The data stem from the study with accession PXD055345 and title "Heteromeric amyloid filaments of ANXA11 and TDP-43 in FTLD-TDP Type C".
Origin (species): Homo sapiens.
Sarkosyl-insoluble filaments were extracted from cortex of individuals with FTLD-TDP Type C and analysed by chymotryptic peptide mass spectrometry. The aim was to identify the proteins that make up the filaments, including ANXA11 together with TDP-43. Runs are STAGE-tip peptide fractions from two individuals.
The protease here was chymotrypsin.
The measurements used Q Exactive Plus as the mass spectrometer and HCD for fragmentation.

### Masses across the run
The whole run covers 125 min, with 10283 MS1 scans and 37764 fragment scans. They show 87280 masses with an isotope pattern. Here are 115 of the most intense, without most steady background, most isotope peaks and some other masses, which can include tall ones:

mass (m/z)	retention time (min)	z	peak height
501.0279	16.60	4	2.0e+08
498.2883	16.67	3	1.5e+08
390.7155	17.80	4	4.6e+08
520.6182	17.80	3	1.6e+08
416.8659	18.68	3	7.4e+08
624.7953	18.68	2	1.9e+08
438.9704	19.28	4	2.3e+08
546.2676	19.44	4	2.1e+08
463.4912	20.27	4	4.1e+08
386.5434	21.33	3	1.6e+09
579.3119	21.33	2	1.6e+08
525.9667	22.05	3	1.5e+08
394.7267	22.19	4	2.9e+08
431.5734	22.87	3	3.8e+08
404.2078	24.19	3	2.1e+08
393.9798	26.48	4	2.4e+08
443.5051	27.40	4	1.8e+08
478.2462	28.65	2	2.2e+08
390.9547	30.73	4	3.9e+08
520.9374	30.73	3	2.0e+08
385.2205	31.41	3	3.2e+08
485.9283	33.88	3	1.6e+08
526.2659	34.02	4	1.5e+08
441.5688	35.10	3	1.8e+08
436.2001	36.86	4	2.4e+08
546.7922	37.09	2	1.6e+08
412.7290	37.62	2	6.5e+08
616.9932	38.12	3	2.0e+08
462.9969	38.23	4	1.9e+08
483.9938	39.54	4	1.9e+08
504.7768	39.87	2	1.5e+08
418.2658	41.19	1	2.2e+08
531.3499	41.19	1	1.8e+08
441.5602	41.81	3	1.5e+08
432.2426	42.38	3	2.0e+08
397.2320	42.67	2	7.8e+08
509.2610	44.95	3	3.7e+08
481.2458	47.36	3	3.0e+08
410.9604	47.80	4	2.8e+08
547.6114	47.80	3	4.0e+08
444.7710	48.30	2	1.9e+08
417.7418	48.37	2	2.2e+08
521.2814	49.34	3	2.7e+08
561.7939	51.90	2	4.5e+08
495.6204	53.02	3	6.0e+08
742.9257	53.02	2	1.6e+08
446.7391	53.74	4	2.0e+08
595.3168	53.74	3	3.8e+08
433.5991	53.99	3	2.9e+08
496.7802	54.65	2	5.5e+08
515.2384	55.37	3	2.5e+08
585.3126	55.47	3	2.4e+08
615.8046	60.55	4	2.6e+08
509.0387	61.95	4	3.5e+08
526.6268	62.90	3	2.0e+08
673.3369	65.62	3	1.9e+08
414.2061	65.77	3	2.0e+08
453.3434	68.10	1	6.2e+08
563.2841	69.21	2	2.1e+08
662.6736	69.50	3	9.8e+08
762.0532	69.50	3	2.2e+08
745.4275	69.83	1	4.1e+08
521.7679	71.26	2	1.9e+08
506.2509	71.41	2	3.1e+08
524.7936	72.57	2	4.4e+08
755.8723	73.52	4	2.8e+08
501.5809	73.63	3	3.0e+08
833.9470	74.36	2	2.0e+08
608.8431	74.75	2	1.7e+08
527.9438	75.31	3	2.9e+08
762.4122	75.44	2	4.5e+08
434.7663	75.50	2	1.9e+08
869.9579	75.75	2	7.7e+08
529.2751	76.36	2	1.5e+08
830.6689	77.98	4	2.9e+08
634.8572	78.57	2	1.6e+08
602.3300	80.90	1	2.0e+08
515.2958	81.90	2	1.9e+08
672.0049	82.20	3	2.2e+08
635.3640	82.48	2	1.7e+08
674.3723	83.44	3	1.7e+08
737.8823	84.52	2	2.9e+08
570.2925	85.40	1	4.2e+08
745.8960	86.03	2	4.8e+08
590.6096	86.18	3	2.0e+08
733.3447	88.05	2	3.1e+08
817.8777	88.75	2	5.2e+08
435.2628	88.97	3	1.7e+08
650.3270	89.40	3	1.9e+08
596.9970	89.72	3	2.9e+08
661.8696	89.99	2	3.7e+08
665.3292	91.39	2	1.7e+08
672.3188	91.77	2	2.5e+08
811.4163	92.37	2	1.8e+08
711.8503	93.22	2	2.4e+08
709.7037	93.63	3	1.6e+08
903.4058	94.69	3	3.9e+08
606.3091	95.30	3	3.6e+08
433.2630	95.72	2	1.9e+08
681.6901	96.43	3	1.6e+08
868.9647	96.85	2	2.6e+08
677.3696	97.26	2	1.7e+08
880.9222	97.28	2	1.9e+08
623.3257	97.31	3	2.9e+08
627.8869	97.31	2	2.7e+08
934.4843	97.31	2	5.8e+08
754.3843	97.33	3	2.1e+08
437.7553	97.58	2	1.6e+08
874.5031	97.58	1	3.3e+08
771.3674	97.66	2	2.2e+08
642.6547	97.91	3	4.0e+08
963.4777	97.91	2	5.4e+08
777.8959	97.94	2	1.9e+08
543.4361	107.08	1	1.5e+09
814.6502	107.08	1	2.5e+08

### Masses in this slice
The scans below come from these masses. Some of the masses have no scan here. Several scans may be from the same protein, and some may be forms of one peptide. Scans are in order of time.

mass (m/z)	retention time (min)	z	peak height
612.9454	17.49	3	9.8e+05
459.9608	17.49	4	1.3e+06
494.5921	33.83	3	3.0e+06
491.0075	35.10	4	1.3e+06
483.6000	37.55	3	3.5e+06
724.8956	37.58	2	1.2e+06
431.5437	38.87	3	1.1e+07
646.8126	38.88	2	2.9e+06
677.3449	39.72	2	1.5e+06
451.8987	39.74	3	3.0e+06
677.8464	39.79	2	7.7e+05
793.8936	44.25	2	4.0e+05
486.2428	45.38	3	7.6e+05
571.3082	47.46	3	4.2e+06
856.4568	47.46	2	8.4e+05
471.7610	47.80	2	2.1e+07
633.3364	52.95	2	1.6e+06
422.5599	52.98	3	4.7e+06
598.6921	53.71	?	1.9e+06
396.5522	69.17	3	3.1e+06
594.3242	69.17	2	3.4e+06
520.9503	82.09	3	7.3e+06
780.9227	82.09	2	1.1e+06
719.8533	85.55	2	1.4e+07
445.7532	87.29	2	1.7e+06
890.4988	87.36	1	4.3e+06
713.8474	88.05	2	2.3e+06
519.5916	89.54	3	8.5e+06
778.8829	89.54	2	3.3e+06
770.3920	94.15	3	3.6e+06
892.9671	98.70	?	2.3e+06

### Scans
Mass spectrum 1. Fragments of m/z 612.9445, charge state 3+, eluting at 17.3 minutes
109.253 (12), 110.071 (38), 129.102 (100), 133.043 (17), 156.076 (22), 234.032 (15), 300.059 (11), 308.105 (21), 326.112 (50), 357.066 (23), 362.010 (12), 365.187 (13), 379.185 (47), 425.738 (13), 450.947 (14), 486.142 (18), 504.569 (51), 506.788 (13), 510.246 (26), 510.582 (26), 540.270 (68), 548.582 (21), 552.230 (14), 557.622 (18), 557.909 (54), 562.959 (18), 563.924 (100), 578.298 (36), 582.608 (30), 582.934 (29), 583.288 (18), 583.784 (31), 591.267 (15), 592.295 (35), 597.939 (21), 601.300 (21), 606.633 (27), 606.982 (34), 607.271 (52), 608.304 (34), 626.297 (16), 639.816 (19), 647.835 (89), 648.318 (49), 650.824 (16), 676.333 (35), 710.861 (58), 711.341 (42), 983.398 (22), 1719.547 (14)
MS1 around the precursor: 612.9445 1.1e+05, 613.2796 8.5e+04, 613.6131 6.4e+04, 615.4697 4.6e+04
Ranked matches: {"RDRSQNPPQSKGC[+57.0215]C[+57.0215]F": "99%"}
Matched peaks:
133.043 immonium C(cam)
308.105 y2-18
326.112 y2
379.185 b6^2+
486.142 y3
540.270 b9^2+
583.784 b10^2+
607.271 parent-17^3+
626.297 b5-17
647.835 b11^2+
676.333 b12^2+
983.398 y8

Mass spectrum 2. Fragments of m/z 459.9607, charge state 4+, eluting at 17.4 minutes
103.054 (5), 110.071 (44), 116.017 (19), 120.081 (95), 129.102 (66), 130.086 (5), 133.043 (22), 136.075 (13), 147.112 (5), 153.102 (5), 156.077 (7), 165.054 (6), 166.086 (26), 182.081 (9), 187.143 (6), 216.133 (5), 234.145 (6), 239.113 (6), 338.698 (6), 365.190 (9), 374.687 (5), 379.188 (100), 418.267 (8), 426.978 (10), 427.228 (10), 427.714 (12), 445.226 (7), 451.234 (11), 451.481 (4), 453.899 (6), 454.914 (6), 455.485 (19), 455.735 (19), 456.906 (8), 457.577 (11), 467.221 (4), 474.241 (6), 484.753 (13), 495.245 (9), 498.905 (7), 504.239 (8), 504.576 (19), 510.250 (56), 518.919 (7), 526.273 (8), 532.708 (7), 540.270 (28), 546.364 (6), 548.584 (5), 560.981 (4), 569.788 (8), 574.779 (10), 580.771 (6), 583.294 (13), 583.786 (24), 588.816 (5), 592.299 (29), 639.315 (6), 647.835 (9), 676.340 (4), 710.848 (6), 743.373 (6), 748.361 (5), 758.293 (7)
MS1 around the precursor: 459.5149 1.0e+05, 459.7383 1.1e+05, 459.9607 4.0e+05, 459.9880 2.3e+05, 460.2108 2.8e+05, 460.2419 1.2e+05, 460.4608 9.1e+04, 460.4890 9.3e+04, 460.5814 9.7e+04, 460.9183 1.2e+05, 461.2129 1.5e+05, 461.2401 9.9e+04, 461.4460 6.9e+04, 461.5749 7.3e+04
The same neutral mass as scan 1, in a different charge state and at about the same time. The peaks in common include scan 1's b6^2+, b9^2+, b10^2+, b11^2+ and b12^2+.
Ranked matches: {"RDRSQNPPQSKGC[+57.0215]C[+57.0215]F": "99%"}
Matched peaks:
120.081 immonium F
133.043 immonium C(cam)
166.086 y1
379.188 b6^2+
427.714 b7^2+
451.234 b12^3+
504.576 b13^3+
540.270 b9^2+
574.779 b10-18^2+
583.786 b10^2+
639.315 b11-17^2+
647.835 b11^2+
676.340 b12^2+
758.293 y6

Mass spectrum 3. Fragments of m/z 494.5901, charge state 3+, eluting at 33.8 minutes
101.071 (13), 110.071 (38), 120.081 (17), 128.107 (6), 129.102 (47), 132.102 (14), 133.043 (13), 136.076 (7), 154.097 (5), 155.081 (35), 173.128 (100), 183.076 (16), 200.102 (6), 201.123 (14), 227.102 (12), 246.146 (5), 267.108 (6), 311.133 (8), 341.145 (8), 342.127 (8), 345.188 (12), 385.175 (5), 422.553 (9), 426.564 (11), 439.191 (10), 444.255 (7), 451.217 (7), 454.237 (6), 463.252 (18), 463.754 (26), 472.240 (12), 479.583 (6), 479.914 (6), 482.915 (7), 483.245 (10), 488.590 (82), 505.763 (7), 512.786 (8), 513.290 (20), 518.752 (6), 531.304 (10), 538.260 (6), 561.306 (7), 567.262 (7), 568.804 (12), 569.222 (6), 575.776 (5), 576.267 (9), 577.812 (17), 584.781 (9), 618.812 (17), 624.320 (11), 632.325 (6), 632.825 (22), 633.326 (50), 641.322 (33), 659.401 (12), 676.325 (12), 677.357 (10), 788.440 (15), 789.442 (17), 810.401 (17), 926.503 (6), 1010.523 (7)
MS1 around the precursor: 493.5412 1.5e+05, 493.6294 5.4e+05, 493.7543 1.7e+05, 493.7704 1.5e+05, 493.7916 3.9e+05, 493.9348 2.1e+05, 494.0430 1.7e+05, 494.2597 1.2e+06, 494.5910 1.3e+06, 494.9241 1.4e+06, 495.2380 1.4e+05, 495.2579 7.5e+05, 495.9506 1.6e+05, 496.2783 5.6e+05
Ranked matches: {"SIC[+57.0215]HRDLKPENL": "99%"}
Matched peaks:
110.071 immonium H
132.102 y1
133.043 immonium C(cam)
173.128 a2
201.123 b2
246.146 y2
341.145 PEN internal
385.175 b6^2+
472.240 y4
488.590 parent-18^3+
505.763 b8^2+
561.306 y9^2+
569.222 C[+57.0215]HRD internal
618.812 b10^2+
641.322 y10^2+
1010.523 b8

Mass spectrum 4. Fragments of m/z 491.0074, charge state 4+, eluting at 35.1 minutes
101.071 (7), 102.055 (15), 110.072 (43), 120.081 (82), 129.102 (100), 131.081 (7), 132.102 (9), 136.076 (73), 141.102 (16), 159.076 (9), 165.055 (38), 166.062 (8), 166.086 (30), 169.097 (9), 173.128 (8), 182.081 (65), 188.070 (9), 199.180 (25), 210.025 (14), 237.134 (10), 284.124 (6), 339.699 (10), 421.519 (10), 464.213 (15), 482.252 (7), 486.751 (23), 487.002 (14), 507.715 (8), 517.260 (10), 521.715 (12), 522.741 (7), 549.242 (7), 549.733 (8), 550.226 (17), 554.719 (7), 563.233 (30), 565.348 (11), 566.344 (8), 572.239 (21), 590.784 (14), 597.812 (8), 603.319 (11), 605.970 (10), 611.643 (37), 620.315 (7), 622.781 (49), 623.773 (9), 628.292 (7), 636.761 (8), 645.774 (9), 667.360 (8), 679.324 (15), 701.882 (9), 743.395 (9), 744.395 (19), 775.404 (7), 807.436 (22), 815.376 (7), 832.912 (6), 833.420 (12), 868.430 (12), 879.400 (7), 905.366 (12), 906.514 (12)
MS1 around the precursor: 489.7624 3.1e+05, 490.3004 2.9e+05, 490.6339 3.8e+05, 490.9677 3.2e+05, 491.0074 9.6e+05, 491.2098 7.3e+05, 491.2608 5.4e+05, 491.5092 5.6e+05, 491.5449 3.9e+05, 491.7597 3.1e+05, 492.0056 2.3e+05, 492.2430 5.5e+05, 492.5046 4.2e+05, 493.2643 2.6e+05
Ranked matches: {"KPADSEKNNAVEDRKLF": "99%"}
Matched peaks:
102.055 immonium E
120.081 immonium F
166.086 y1
284.124 PAD internal
339.699 y5^2+
486.751 parent-17^4+
487.002 parent-17^4+ M+1
603.319 y10^2+
611.643 y16^3+
628.292 b6
667.360 y11^2+
775.404 y13^2+
807.436 y6
832.912 y14^2+
833.420 b15-17^2+
868.430 y15^2+
906.514 y7

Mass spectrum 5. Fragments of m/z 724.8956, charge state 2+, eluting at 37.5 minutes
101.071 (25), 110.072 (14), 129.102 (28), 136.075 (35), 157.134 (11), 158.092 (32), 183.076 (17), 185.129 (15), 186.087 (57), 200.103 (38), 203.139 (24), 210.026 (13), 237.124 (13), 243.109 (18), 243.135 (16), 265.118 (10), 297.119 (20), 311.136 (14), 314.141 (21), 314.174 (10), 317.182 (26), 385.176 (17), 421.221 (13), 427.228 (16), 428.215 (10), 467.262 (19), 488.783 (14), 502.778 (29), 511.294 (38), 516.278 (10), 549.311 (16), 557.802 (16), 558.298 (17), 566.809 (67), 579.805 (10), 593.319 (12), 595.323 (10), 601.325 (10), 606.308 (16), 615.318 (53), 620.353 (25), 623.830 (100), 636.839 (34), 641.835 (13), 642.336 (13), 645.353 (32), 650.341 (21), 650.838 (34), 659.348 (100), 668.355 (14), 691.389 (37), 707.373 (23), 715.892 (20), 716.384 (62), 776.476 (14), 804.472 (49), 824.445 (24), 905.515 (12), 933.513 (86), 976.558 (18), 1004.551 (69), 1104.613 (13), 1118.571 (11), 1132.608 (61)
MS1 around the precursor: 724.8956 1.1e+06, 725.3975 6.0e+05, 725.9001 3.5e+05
Ranked matches: {"YTRKAALEAQNAL": "99%"}
Matched peaks:
101.071 immonium Q
136.075 immonium Y
158.092 NA-28 internal
185.129 y2-18
186.087 NA internal
200.103 AQ internal
203.139 y2
237.124 a2
243.109 QN internal
243.135 LE internal
265.118 b2
314.174 ALE internal
317.182 y3
421.221 b3
427.228 y4-18
428.215 y4-17
467.262 b8^2+
502.778 b9^2+
516.278 y5
549.311 b4
557.802 b10-18^2+
558.298 b10-17^2+
566.809 b10^2+
615.318 b11-17^2+
620.353 b5
623.830 b11^2+
650.341 b12-18^2+
650.838 b12-17^2+
659.348 b12^2+
691.389 b6
715.892 parent-18^2+
716.384 parent-17^2+
776.476 a7
804.472 b7
905.515 a8
933.513 b8
976.558 a9
1004.551 b9
1104.613 a10
1132.608 b10

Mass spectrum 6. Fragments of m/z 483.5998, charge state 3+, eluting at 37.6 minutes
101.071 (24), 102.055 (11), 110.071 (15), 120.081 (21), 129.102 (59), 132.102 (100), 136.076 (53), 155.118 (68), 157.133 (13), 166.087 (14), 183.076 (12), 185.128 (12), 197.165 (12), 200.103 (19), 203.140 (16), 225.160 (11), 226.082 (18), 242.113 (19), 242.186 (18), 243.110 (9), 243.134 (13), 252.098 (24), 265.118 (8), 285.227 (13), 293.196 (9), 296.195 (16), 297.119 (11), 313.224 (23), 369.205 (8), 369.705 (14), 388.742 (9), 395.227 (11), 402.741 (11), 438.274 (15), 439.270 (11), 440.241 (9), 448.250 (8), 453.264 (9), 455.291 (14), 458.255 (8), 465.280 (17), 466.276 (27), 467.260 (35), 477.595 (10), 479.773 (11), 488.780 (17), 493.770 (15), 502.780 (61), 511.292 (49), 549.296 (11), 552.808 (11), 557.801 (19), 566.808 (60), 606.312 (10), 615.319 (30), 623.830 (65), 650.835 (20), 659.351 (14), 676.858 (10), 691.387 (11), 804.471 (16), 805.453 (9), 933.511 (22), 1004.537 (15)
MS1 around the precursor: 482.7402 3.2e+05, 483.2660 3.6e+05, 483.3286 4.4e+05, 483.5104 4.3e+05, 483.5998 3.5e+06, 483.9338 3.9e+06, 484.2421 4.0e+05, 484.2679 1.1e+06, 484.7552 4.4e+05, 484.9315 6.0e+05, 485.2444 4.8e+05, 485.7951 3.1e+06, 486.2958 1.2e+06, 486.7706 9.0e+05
Same neutral mass as scan 5, in a different charge state and at about the same time. Shared peaks include scan 5's b7, b8, b8^2+, b9^2+, b10^2+, b11^2+, b12^2+ and y2.
Ranked matches: {"YTRKAALEAQNAL": "99%"}
Matched peaks:
101.071 immonium Q
102.055 immonium E
132.102 y1
136.076 immonium Y
185.128 y2-18
200.103 AQ internal
203.140 y2
243.110 QN internal
243.134 LE internal
265.118 b2
402.741 b7^2+
458.255 b8-18^2+
467.260 b8^2+
477.595 parent-18^3+
493.770 b9-18^2+
502.780 b9^2+
557.801 b10-18^2+
566.808 b10^2+
615.319 b11-17^2+
623.830 b11^2+
650.835 b12-17^2+
659.351 b12^2+
691.387 b6
804.471 b7
933.511 b8

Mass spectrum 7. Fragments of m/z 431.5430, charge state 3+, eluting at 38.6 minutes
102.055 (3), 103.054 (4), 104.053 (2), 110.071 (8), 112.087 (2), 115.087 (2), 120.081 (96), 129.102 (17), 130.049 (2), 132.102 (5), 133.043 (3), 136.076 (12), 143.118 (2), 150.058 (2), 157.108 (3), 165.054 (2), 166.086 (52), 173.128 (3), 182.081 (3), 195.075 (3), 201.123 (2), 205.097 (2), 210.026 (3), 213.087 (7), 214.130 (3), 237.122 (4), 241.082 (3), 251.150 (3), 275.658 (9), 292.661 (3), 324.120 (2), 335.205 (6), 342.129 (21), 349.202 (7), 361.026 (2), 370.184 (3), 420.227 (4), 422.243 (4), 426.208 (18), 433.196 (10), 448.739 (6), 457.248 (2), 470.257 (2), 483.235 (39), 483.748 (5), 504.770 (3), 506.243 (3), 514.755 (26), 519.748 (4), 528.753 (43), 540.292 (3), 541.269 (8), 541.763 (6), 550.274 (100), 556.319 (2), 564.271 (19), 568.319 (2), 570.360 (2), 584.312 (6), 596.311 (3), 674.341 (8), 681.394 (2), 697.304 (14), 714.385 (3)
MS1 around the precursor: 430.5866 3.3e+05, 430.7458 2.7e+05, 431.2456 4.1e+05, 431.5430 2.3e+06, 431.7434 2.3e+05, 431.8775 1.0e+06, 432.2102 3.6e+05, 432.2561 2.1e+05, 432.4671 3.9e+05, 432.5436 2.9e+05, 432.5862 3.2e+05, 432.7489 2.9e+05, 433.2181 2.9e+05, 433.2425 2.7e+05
Ranked matches: {"RGPDGLSRGC[+57.0215]AF": "99%"}
Matched peaks:
112.087 immonium R-17
120.081 immonium F
133.043 immonium C(cam)
166.086 y1
173.128 LS-28 internal
201.123 LS internal
205.097 b4-17^2+
213.087 PD internal
214.130 b2
237.122 y2
420.227 b8^2+
426.208 b4
448.739 b9^2+
483.235 b5
519.748 b10-18^2+
528.753 b10^2+
564.271 b11^2+
568.319 a6
596.311 b6
697.304 y6

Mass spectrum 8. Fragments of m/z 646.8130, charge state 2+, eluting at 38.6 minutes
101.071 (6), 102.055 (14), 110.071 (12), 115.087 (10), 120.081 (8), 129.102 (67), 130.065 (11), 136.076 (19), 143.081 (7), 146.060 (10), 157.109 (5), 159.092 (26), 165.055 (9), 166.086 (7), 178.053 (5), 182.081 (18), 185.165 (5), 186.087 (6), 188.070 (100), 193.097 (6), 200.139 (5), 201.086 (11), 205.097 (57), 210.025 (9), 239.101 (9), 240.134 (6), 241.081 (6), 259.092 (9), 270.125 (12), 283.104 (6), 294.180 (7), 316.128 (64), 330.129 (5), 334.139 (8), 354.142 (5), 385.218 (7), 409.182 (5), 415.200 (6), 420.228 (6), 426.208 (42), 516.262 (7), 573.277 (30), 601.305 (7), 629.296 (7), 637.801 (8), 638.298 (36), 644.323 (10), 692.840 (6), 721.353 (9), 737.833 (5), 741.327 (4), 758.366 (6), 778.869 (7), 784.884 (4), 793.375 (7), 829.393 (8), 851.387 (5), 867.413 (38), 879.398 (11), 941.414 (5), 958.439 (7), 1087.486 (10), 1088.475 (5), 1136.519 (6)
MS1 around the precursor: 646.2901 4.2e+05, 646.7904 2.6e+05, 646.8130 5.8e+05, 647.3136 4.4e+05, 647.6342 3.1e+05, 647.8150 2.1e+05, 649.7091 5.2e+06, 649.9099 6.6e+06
The same neutral mass as scan 7, at another charge and at about the same time. Recurring here: that scan's b4, b8^2+ and y1.
Ranked matches: {"RGPDGLSRGC[+57.0215]AF": "90%"}
Matched peaks:
120.081 immonium F
166.086 y1
409.182 b4-17
420.228 b8^2+
426.208 b4
637.801 parent-18^2+
638.298 parent-17^2+
867.413 y8
1136.519 y11

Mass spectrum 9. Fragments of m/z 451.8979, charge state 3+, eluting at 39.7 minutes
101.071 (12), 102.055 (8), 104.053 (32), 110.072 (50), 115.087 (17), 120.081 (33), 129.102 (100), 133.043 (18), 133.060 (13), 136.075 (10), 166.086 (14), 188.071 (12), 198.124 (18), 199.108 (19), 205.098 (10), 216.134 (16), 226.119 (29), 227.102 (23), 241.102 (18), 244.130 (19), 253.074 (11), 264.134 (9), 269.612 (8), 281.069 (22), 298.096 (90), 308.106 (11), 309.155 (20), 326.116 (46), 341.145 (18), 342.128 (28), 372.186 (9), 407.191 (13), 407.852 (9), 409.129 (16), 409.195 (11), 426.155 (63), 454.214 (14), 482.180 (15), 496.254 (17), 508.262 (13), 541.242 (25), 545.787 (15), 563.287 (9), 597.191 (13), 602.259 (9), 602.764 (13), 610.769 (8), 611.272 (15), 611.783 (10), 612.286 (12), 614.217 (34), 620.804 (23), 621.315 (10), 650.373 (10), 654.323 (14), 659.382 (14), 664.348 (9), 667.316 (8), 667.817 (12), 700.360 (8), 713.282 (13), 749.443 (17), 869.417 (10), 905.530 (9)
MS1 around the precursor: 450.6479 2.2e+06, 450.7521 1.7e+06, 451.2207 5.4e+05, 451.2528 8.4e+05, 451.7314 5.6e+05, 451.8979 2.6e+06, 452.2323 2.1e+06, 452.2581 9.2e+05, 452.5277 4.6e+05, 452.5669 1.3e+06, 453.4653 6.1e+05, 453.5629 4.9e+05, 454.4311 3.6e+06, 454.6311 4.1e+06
Ranked matches: {"IDKQTNLSKC[+57.0215]F": "99%"}
Matched peaks:
101.071 immonium Q
120.081 immonium F
133.043 immonium C(cam)
166.086 y1
308.106 y2-18
326.116 y2
454.214 y3
541.242 y4
563.287 y9^2+
612.286 y10-17^2+
620.804 y10^2+
654.323 y5
700.360 b6
869.417 y7

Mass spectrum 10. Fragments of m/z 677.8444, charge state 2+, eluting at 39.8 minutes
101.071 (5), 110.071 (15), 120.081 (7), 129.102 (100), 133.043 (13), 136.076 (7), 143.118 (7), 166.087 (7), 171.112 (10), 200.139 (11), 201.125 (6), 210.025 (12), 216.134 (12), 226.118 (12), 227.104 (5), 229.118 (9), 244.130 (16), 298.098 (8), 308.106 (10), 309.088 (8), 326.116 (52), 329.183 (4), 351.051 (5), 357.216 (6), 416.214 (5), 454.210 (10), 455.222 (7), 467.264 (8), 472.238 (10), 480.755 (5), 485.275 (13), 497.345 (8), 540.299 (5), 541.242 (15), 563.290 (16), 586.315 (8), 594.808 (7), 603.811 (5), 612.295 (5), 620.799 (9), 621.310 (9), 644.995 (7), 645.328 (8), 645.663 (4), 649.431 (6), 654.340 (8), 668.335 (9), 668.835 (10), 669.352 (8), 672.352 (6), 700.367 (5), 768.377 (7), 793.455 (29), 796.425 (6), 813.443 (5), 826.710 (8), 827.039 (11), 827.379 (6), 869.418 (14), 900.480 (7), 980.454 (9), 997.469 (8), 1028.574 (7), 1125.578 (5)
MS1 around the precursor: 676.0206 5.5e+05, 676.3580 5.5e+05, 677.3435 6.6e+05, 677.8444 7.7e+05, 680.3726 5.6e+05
Ranked matches: {"IDKQTNLSKC[+57.0215]F isolated at M+1": "99%"}
Matched peaks:
101.071 immonium Q
120.081 immonium F
133.043 immonium C(cam)
166.087 y1
201.125 a2
216.134 SK internal
229.118 b2
244.130 DK internal
308.106 y2-18
326.116 y2
329.183 TNL internal
357.216 b3
416.214 TNLS internal
454.210 y3
467.264 b4-18
485.275 b4
541.242 y4
563.290 y9^2+
586.315 b5
594.808 b10^2+
612.295 y10-17^2+
620.799 y10^2+
654.340 y5
668.335 parent-18^2+
668.835 parent-17^2+
700.367 b6
768.377 y6
796.425 b7-17
813.443 b7
869.418 y7
900.480 b8
980.454 y8-17
997.469 y8
1028.574 b9
1125.578 y9

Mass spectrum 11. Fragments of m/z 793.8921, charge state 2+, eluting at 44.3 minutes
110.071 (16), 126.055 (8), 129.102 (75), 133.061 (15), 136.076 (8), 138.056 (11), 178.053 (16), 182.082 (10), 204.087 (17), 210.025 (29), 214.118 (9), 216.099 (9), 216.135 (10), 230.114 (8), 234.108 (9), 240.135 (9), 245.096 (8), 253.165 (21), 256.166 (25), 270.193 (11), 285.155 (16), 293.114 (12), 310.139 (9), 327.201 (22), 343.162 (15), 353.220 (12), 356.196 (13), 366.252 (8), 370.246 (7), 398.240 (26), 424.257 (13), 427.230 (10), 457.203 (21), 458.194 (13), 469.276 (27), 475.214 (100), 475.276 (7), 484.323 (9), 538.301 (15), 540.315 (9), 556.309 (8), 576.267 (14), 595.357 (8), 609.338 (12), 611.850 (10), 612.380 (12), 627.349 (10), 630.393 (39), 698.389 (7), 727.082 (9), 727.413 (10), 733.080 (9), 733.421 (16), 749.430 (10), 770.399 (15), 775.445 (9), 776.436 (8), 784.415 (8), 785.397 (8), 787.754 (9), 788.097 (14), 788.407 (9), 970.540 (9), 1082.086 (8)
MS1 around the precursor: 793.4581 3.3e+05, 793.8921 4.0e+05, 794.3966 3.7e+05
Ranked matches: {"AALAAAASAAQNTPSGTN": "99%"}
Matched peaks:
133.061 y1
214.118 AAA internal
216.099 y2-18
230.114 AAS internal
234.108 y2
256.166 b3
285.155 AAAA internal
327.201 b4
343.162 TPSG internal
370.246 a5
398.240 b5
457.203 y5-18
469.276 b6
475.214 y5
540.315 b7
576.267 y6
609.338 b8-18
627.349 b8
698.389 b9

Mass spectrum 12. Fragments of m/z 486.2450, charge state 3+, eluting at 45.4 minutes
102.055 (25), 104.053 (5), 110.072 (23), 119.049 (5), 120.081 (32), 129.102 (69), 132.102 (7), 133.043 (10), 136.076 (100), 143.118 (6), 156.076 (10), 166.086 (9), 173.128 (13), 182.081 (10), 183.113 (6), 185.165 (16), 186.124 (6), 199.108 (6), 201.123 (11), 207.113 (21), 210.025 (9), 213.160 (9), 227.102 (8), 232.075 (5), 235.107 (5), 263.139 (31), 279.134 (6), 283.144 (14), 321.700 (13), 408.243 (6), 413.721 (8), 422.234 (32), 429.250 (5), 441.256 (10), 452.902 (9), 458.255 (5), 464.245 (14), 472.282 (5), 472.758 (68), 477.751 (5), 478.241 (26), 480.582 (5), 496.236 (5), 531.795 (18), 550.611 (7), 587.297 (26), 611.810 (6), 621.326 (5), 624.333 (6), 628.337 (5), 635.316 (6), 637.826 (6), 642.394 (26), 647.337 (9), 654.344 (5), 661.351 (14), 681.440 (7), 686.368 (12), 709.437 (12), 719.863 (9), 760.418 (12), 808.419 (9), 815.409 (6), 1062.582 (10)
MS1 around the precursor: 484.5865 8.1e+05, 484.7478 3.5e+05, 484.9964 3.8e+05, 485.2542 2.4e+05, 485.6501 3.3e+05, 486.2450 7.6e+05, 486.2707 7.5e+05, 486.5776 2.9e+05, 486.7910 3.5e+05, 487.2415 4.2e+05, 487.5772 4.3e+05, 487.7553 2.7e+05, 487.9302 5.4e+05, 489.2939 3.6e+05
Ranked matches: {"YAC[+57.0215]PEVIKGEKY": "90%"}
Matched peaks:
102.055 immonium E
133.043 immonium C(cam)
136.076 immonium Y
182.081 y1
207.113 a2
235.107 b2
496.236 y4
531.795 y9^2+
611.810 y10^2+
624.333 y5
1062.582 y9

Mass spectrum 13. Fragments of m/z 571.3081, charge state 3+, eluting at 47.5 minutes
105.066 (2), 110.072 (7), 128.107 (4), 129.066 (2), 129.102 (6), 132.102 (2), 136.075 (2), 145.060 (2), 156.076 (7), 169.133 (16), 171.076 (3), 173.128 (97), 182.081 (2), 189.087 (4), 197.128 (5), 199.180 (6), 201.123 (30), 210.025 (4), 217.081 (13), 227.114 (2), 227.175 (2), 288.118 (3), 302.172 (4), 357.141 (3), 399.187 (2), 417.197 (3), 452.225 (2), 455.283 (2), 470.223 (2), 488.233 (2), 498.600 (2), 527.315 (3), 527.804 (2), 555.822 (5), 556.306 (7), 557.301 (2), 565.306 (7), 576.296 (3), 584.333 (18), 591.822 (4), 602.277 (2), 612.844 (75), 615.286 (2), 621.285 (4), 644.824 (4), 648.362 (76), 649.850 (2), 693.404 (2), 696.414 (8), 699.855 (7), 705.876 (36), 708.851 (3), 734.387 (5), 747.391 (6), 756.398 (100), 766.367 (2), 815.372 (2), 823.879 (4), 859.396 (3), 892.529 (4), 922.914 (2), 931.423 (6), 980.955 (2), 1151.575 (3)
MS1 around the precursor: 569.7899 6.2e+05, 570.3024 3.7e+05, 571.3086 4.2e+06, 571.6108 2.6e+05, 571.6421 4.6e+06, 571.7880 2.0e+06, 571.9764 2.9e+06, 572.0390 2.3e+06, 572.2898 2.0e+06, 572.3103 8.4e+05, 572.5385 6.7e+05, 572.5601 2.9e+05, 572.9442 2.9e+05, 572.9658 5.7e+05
Ranked matches: {"SITDAGGGGSPVPTRRAL": "99%"}
Matched peaks:
129.066 AG internal
132.102 y1
145.060 GS internal
169.133 PV-28 internal
173.128 a2
189.087 TD-28 internal
197.128 PV internal
201.123 b2
217.081 TD internal
288.118 TDA internal
302.172 b3
399.187 b4-18
417.197 b4
455.283 y8^2+
470.223 b5-18
488.233 b5
527.315 y10^2+
555.822 y11^2+
565.306 parent-18^3+
584.333 y12^2+
602.277 b7
612.844 y13^2+
648.362 y14^2+
696.414 y6-17
705.876 y15^2+
747.391 y16-18^2+
756.398 y16^2+
892.529 y8-17

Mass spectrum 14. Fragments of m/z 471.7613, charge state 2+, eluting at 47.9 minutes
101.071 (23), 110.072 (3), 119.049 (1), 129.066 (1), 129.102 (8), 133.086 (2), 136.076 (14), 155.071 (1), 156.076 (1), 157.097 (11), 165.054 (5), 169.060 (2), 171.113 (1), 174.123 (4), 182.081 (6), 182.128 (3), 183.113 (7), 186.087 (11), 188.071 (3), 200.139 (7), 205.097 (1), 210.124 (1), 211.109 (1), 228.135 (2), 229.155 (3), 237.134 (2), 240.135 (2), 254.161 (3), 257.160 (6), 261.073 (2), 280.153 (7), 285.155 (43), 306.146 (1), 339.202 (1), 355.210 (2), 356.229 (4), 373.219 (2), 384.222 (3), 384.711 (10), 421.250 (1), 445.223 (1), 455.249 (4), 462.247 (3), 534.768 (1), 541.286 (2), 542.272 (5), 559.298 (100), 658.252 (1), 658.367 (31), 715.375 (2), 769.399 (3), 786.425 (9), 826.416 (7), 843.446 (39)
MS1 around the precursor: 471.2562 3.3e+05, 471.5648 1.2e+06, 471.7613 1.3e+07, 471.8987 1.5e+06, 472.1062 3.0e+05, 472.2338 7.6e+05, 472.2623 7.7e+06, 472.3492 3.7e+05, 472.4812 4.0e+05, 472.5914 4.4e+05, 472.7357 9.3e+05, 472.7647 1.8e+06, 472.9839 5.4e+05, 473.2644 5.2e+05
Ranked matches: {"VGQVPRTW": "99%"}
Matched peaks:
101.071 immonium Q
129.102 a2
157.097 b2
186.087 GQ internal
200.139 QV-28 internal
205.097 y1
228.135 QV internal
254.161 PR internal
257.160 a3
280.153 y4^2+
285.155 b3
306.146 y2
355.210 PRT internal
356.229 a4
384.222 b4
384.711 y6-18^2+
445.223 y3-17
462.247 y3
541.286 y4-18
542.272 y4-17
559.298 y4
658.367 y5
769.399 y6-17
786.425 y6
826.416 y7-17
843.446 y7

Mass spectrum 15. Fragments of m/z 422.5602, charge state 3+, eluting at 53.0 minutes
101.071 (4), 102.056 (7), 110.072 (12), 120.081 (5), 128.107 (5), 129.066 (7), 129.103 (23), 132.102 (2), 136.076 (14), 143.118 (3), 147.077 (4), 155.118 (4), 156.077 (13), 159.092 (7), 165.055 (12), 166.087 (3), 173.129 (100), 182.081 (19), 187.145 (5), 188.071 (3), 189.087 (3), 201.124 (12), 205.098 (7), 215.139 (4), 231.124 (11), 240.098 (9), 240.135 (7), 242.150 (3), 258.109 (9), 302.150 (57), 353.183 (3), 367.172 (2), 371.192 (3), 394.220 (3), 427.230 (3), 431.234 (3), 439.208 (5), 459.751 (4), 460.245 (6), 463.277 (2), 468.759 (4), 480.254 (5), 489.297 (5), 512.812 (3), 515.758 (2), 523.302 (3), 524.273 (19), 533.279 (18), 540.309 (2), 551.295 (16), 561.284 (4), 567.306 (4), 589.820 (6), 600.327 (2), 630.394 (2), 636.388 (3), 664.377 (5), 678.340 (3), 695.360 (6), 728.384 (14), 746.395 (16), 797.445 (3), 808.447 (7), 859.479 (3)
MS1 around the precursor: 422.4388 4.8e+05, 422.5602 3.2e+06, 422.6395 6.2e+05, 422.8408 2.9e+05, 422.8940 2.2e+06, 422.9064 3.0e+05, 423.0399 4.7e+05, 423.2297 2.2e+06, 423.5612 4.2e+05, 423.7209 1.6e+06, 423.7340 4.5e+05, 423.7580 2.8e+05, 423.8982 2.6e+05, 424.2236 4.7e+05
Ranked matches: {"SLEQIQKHPW": "99%"}
Matched peaks:
101.071 immonium Q
102.056 immonium E
110.072 immonium H
159.092 immonium W
173.129 a2
201.124 b2
205.098 y1
240.098 EQ-18 internal
242.150 QI internal
258.109 EQ internal
302.150 y2
353.183 LEQ-18 internal
371.192 LEQ internal
394.220 QKH internal
439.208 y3
460.245 y7-17^2+
468.759 y7^2+
524.273 y8-18^2+
533.279 y8^2+
567.306 y4
589.820 y9^2+
678.340 y5-17
695.360 y5
808.447 y6

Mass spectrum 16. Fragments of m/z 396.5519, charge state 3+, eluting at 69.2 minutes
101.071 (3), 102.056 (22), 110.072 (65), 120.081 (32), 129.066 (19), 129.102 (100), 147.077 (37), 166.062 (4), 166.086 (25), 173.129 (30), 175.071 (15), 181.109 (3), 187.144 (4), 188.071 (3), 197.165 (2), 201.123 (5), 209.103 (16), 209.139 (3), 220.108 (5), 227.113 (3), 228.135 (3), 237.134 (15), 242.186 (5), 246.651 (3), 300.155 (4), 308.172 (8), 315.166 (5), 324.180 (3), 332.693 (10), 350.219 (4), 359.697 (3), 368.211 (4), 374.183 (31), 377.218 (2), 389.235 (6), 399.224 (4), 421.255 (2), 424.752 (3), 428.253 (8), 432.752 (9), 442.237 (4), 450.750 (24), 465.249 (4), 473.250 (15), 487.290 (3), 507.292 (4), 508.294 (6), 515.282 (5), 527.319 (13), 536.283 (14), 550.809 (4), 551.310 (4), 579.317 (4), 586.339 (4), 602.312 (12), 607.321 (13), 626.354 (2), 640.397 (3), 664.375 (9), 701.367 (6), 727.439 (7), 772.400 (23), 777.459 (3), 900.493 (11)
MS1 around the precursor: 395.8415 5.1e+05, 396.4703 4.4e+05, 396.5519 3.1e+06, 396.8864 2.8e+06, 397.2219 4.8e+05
Ranked matches: {"SSIKADIVHAF": "99%"}
Matched peaks:
110.072 immonium H
120.081 immonium F
147.077 a2
166.086 y1
173.129 SI-28 internal
175.071 b2
181.109 HA-28 internal
201.123 SI internal
209.103 HA internal
237.134 y4^2+
242.186 IK internal
300.155 ADI internal
308.172 VHA internal
315.166 KAD internal
350.219 IVH internal
374.183 y3
399.224 b4-17
421.255 IVHA internal
428.253 IKAD internal
442.237 y8-17^2+
450.750 y8^2+
465.249 DIVH internal
473.250 y4
487.290 b5
507.292 y9^2+
550.809 y10^2+
551.310 y10^2+ M+1
586.339 y5
602.312 b6
701.367 y6
772.400 y7
900.493 y8

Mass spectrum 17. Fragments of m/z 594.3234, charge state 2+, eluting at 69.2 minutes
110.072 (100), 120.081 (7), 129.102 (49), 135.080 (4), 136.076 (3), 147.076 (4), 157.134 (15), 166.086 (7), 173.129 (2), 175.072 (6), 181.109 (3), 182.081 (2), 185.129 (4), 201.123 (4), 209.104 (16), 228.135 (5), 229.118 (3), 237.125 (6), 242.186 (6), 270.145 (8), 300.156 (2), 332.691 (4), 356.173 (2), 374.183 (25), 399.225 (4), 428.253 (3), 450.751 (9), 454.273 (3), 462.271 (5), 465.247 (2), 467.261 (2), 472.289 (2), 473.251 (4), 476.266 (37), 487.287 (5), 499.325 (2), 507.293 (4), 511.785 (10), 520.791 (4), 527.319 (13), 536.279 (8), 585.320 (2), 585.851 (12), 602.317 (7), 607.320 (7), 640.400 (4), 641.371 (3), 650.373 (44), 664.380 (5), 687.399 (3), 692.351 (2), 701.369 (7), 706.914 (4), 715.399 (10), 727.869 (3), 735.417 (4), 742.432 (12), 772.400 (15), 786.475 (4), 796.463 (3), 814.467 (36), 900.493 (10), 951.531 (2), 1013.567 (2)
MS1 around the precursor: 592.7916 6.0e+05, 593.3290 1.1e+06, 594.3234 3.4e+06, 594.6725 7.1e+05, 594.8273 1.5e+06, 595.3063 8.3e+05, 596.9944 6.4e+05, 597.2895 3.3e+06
Same neutral mass as scan 16, in a different charge state and at about the same time. Recurring here: that scan's b6, y1, y3, y4, y7, y8, y8^2+ and y9^2+.
Ranked matches: {"SSIKADIVHAF": "99%"}
Matched peaks:
110.072 immonium H
120.081 immonium F
147.076 a2
166.086 y1
173.129 SI-28 internal
175.072 b2
181.109 HA-28 internal
201.123 SI internal
209.104 HA internal
229.118 DI internal
237.125 y2
242.186 IK internal
270.145 b3-18
300.156 ADI internal
356.173 y3-18
374.183 y3
399.225 b4-17
428.253 IKAD internal
450.751 y8^2+
465.247 DIVH internal
467.261 b9-18^2+
473.251 y4
476.266 b9^2+
487.287 b5
507.293 y9^2+
511.785 b10^2+
585.320 parent-18^2+
602.317 b6
687.399 a7
715.399 b7
772.400 y7
786.475 a8
796.463 b8-18
814.467 b8
900.493 y8
951.531 b9

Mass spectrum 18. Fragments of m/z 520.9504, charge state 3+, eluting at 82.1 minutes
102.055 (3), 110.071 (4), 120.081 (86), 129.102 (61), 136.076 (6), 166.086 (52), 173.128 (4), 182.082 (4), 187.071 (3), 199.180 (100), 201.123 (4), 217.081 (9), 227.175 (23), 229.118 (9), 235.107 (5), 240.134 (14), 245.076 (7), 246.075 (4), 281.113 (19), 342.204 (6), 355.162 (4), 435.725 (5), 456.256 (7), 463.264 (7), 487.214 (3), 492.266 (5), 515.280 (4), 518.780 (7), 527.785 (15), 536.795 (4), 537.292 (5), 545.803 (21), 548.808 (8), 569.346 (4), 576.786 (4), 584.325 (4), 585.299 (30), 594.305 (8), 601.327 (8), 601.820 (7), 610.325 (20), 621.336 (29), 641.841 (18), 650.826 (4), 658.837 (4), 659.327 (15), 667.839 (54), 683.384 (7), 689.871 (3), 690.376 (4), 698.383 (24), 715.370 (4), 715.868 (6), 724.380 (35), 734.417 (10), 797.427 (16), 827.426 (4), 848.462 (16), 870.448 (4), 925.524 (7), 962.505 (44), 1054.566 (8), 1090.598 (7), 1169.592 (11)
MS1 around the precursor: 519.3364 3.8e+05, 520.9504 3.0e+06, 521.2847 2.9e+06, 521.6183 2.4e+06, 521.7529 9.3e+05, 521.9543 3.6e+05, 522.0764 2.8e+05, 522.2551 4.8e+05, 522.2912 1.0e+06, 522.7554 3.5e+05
Ranked matches: {"LLDEKNNIRIADF": "99%"}
Matched peaks:
102.055 immonium E
120.081 immonium F
166.086 y1
187.071 AD internal
199.180 a2
201.123 LD-28 internal
217.081 DE-28 internal
227.175 b2
229.118 LD internal
245.076 DE internal
281.113 y2
342.204 b3
456.256 RIAD internal
487.214 DEKN internal
515.280 parent-17^3+
536.795 y9-18^2+
537.292 y9-17^2+
545.803 y9^2+
548.808 b9^2+
610.325 y10^2+
621.336 y5
658.837 y11-18^2+
659.327 y11-17^2+
667.839 y11^2+
689.871 b12-17^2+
690.376 b12-17^2+ M+1
698.383 b12^2+
715.370 y12-18^2+
715.868 y12-17^2+
724.380 y12^2+
734.417 y6
827.426 b7
848.462 y7
962.505 y8
1090.598 y9

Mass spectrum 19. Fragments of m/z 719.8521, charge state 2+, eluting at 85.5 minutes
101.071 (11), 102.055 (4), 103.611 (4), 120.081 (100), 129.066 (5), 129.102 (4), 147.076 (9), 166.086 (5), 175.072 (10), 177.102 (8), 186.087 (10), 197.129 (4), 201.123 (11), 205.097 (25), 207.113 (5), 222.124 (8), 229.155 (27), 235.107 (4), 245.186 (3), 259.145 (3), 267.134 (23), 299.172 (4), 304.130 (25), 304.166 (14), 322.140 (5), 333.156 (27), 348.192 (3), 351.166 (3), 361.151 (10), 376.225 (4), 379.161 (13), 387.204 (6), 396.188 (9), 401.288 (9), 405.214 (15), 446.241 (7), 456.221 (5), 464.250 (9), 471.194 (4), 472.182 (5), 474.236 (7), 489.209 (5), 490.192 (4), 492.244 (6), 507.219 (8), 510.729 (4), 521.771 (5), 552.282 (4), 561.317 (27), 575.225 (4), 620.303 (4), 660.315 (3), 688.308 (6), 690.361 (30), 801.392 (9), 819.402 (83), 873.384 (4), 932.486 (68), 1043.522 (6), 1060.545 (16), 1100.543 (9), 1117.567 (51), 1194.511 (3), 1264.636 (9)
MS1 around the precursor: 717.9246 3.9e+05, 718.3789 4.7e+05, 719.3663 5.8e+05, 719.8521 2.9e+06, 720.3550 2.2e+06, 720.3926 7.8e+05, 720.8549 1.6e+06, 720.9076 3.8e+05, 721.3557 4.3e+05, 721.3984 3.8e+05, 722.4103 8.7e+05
Ranked matches: {"SSFGQIEEC[+57.0215]RIL": "99%"}
Matched peaks:
101.071 immonium Q
102.055 immonium E
120.081 immonium F
147.076 a2
175.072 b2
177.102 FG-28 internal
186.087 GQ internal
205.097 FG internal
207.113 SF-28 internal
235.107 SF internal
245.186 y2
299.172 GQI internal
304.130 b3-18
322.140 b3
333.156 FGQ internal
351.166 a4
361.151 b4-18
379.161 b4
401.288 y3
446.241 FGQI internal
489.209 b5-18
490.192 b5-17
507.219 b5
521.771 y8-18^2+
561.317 y4
575.225 EEC[+57.0215]R internal
620.303 b6
690.361 y5
801.392 y6-18
819.402 y6
932.486 y7
1043.522 y8-17
1060.545 y8
1100.543 y9-17
1117.567 y9
1194.511 b10
1264.636 y10

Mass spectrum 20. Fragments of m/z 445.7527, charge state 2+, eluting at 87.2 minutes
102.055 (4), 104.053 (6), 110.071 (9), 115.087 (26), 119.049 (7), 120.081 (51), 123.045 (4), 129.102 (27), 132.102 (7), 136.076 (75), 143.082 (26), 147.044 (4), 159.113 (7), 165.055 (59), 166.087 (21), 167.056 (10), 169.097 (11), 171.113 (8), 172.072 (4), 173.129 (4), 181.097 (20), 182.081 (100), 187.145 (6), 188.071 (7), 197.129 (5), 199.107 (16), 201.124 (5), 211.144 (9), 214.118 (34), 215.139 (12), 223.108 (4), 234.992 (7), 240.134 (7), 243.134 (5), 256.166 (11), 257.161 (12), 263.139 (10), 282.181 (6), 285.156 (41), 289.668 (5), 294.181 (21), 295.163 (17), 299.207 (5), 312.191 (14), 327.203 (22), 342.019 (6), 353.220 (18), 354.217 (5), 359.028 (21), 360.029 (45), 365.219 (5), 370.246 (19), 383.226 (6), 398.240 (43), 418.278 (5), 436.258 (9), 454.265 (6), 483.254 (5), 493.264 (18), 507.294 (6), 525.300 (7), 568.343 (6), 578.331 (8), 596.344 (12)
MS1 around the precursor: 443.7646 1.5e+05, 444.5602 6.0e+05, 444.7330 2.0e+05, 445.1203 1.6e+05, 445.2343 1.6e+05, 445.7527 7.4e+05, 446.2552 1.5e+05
Ranked matches: {"AAAALPTLY": "99%"}
Matched peaks:
115.087 a2
136.076 immonium Y
143.082 b2
182.081 y1
214.118 b3
256.166 AAL internal
257.161 a4
282.181 ALP internal
285.156 b4
294.181 LPT-18 internal
295.163 y2
312.191 LPT internal
327.203 AAAL internal
353.220 AALP internal
370.246 a5
383.226 ALPT internal
398.240 b5
493.264 y4
568.343 a7
578.331 b7-18
596.344 b7

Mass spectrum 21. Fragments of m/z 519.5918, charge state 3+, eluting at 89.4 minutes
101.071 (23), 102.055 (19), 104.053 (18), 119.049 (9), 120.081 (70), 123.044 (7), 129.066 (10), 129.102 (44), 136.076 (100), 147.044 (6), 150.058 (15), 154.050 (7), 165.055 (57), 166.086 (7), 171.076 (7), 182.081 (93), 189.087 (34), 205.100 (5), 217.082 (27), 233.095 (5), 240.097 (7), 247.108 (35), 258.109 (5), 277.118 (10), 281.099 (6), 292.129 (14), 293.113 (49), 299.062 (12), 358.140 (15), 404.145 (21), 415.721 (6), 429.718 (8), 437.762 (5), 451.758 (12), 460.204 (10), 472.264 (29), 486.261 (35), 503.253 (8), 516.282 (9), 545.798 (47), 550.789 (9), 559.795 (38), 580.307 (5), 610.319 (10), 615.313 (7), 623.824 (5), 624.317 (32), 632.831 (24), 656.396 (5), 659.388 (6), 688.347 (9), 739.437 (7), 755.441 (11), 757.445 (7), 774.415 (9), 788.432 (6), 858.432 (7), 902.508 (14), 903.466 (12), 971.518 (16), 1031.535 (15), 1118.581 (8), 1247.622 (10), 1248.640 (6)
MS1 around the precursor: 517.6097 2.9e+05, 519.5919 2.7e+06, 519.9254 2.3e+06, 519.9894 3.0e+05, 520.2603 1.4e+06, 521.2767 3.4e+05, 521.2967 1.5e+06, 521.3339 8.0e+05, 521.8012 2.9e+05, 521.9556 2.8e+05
Ranked matches: {"SEKDLRELFEQY": "99%"}
Matched peaks:
101.071 immonium Q
102.055 immonium E
120.081 immonium F
136.076 immonium Y
182.081 y1
189.087 a2
217.082 b2
240.097 EQ-18 internal
258.109 EQ internal
277.118 FE internal
292.129 y2-18
293.113 y2-17
429.718 b7^2+
460.204 b4
486.261 b8^2+
550.789 b9-18^2+
559.795 b9^2+
615.313 b10-18^2+
624.317 b10^2+
688.347 b11^2+
858.432 b7
971.518 b8
1118.581 b9
1247.622 b10

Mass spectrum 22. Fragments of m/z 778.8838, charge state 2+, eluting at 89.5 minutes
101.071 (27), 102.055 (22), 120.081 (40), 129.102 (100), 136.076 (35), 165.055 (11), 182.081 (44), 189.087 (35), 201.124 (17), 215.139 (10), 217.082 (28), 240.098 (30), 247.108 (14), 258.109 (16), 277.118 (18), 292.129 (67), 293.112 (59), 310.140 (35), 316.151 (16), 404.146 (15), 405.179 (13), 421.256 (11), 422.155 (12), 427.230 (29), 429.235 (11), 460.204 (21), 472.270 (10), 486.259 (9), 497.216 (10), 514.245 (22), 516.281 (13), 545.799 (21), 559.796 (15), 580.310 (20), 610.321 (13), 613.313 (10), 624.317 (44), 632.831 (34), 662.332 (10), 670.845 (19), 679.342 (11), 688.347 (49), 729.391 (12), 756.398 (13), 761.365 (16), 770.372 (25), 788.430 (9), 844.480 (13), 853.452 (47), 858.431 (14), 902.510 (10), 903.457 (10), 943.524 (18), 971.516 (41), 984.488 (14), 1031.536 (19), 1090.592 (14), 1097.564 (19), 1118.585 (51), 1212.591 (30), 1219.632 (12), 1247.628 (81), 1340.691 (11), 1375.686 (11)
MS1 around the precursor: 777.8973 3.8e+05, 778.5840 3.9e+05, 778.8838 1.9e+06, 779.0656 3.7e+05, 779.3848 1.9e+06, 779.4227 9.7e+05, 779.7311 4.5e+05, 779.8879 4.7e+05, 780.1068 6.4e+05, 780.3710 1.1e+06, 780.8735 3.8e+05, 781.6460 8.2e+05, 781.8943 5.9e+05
Same neutral mass as scan 21, at another charge and at about the same time. Shared peaks include scan 21's b8, b8^2+, b9, b9^2+, b10, b10^2+, b11^2+ and y1.
Ranked matches: {"SEKDLRELFEQY": "99%"}
Matched peaks:
101.071 immonium Q
102.055 immonium E
120.081 immonium F
136.076 immonium Y
182.081 y1
189.087 a2
217.082 b2
240.098 EQ-18 internal
258.109 EQ internal
277.118 FE internal
292.129 y2-18
293.112 y2-17
310.140 y2
405.179 FEQ internal
422.155 y3-17
460.204 b4
486.259 b8^2+
559.796 b9^2+
624.317 b10^2+
662.332 y10-17^2+
670.845 y10^2+
679.342 b11-18^2+
688.347 b11^2+
729.391 b6
770.372 parent-17^2+
858.431 b7
943.524 a8
971.516 b8
984.488 y7
1090.592 a9
1097.564 y8
1118.585 b9
1212.591 y9
1219.632 a10
1247.628 b10
1340.691 y10
1375.686 b11

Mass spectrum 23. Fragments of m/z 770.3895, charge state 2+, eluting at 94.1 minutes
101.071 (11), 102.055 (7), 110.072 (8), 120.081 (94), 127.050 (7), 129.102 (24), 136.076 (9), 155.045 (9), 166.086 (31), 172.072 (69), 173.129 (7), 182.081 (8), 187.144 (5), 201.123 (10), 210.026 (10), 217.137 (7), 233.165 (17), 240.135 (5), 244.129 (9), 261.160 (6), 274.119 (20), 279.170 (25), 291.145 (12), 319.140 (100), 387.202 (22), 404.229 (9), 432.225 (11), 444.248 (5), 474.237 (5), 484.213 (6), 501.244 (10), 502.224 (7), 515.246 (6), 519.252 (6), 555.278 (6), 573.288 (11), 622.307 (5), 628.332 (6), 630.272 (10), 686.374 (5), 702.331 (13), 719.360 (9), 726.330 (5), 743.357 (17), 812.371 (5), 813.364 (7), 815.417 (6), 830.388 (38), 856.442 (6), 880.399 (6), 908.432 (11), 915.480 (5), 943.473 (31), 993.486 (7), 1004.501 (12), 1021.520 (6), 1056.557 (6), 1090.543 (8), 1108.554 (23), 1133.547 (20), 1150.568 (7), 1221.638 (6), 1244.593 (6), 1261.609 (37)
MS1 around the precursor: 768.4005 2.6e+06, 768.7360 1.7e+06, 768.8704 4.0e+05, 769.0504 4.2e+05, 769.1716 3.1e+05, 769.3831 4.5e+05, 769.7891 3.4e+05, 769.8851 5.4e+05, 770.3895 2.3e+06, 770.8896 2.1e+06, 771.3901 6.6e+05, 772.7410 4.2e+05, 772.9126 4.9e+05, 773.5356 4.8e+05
Ranked matches: {"GNFISLDKEEQIF": "99%"}
Matched peaks:
101.071 immonium Q
102.055 immonium E
120.081 immonium F
155.045 b2-17
166.086 y1
172.072 b2
173.129 IS-28 internal
201.123 IS internal
244.129 DK internal
261.160 y2-18
279.170 y2
291.145 a3
319.140 b3
404.229 a4
432.225 b4
444.248 SLDK internal
501.244 b5-18
515.246 KEEQ internal
519.252 b5
622.307 b11-18^2+
908.432 y7
1004.501 b9
1021.520 y8
1090.543 y9-18
1108.554 y9
1133.547 b10
1221.638 y10
1261.609 b11

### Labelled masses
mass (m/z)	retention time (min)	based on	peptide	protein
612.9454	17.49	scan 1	RDRSQNPPQSKGC[+57.0215]C[+57.0215]F	CELF1 (or a close relative)
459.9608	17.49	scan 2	RDRSQNPPQSKGC[+57.0215]C[+57.0215]F	CELF1 (or a close relative)
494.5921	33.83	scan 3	SIC[+57.0215]HRDLKPENL	BRSK1 (or a close relative)
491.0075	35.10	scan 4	KPADSEKNNAVEDRKLF	CELF1
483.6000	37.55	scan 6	YTRKAALEAQNAL	CELF1 (or a close relative)
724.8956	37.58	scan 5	YTRKAALEAQNAL	CELF1 (or a close relative)
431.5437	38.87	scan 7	RGPDGLSRGC[+57.0215]AF	CELF1 (or a close relative)
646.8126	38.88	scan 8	RGPDGLSRGC[+57.0215]AF	CELF1 (or a close relative)
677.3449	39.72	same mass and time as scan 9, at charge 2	IDKQTNLSKC[+57.0215]F	CELF1 (or a close relative)
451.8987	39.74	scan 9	IDKQTNLSKC[+57.0215]F	CELF1 (or a close relative)
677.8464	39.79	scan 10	IDKQTNLSKC[+57.0215]F isolated at M+1	CELF1 (or a close relative)
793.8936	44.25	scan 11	AALAAAASAAQNTPSGTN	CELF1
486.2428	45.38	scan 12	YAC[+57.0215]PEVIKGEKY	BRSK1
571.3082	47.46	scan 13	SITDAGGGGSPVPTRRAL	BRSK1
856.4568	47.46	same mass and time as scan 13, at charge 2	SITDAGGGGSPVPTRRAL	BRSK1
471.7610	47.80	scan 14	VGQVPRTW	CELF1
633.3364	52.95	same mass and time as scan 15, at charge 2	SLEQIQKHPW	BRSK1
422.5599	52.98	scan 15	SLEQIQKHPW	BRSK1
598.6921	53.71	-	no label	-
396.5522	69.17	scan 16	SSIKADIVHAF	BRSK1 (or a close relative)
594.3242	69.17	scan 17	SSIKADIVHAF	BRSK1 (or a close relative)
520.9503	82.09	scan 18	LLDEKNNIRIADF	BRSK1 (or a close relative)
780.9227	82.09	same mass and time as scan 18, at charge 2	LLDEKNNIRIADF	BRSK1 (or a close relative)
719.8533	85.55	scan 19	SSFGQIEEC[+57.0215]RIL	CELF1
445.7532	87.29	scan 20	AAAALPTLY	CELF1 (or a close relative)
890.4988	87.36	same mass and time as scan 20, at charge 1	AAAALPTLY	CELF1 (or a close relative)
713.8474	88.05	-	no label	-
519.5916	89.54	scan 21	SEKDLRELFEQY	CELF1
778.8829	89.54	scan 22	SEKDLRELFEQY	CELF1
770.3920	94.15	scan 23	GNFISLDKEEQIF	BRSK1
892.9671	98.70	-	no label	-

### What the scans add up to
- Scans 1, 2, 4, 5, 6, 7, 8, 9, 10, 11, 14, 19, 20, 21 and 22: 10 peptides of CUGBP Elav-like family member 1 (CELF1, Q92879). These scans cover residues 20-39, 49-63, 67-79, 95-111, 129-152, 265-282, 370-378 and 434-444 of its 486 residues. 5 of the peptides could also come from a close relative.
- Scans 3, 12, 13, 15, 16, 17, 18 and 23: 7 peptides of Serine/threonine-protein kinase BRSK1 (BRSK1, Q8TDC3). These scans cover residues 151-175, 196-207, 275-284, 404-421, 597-609 and 618-628 of its 778 residues. 3 of the peptides could also come from a close relative.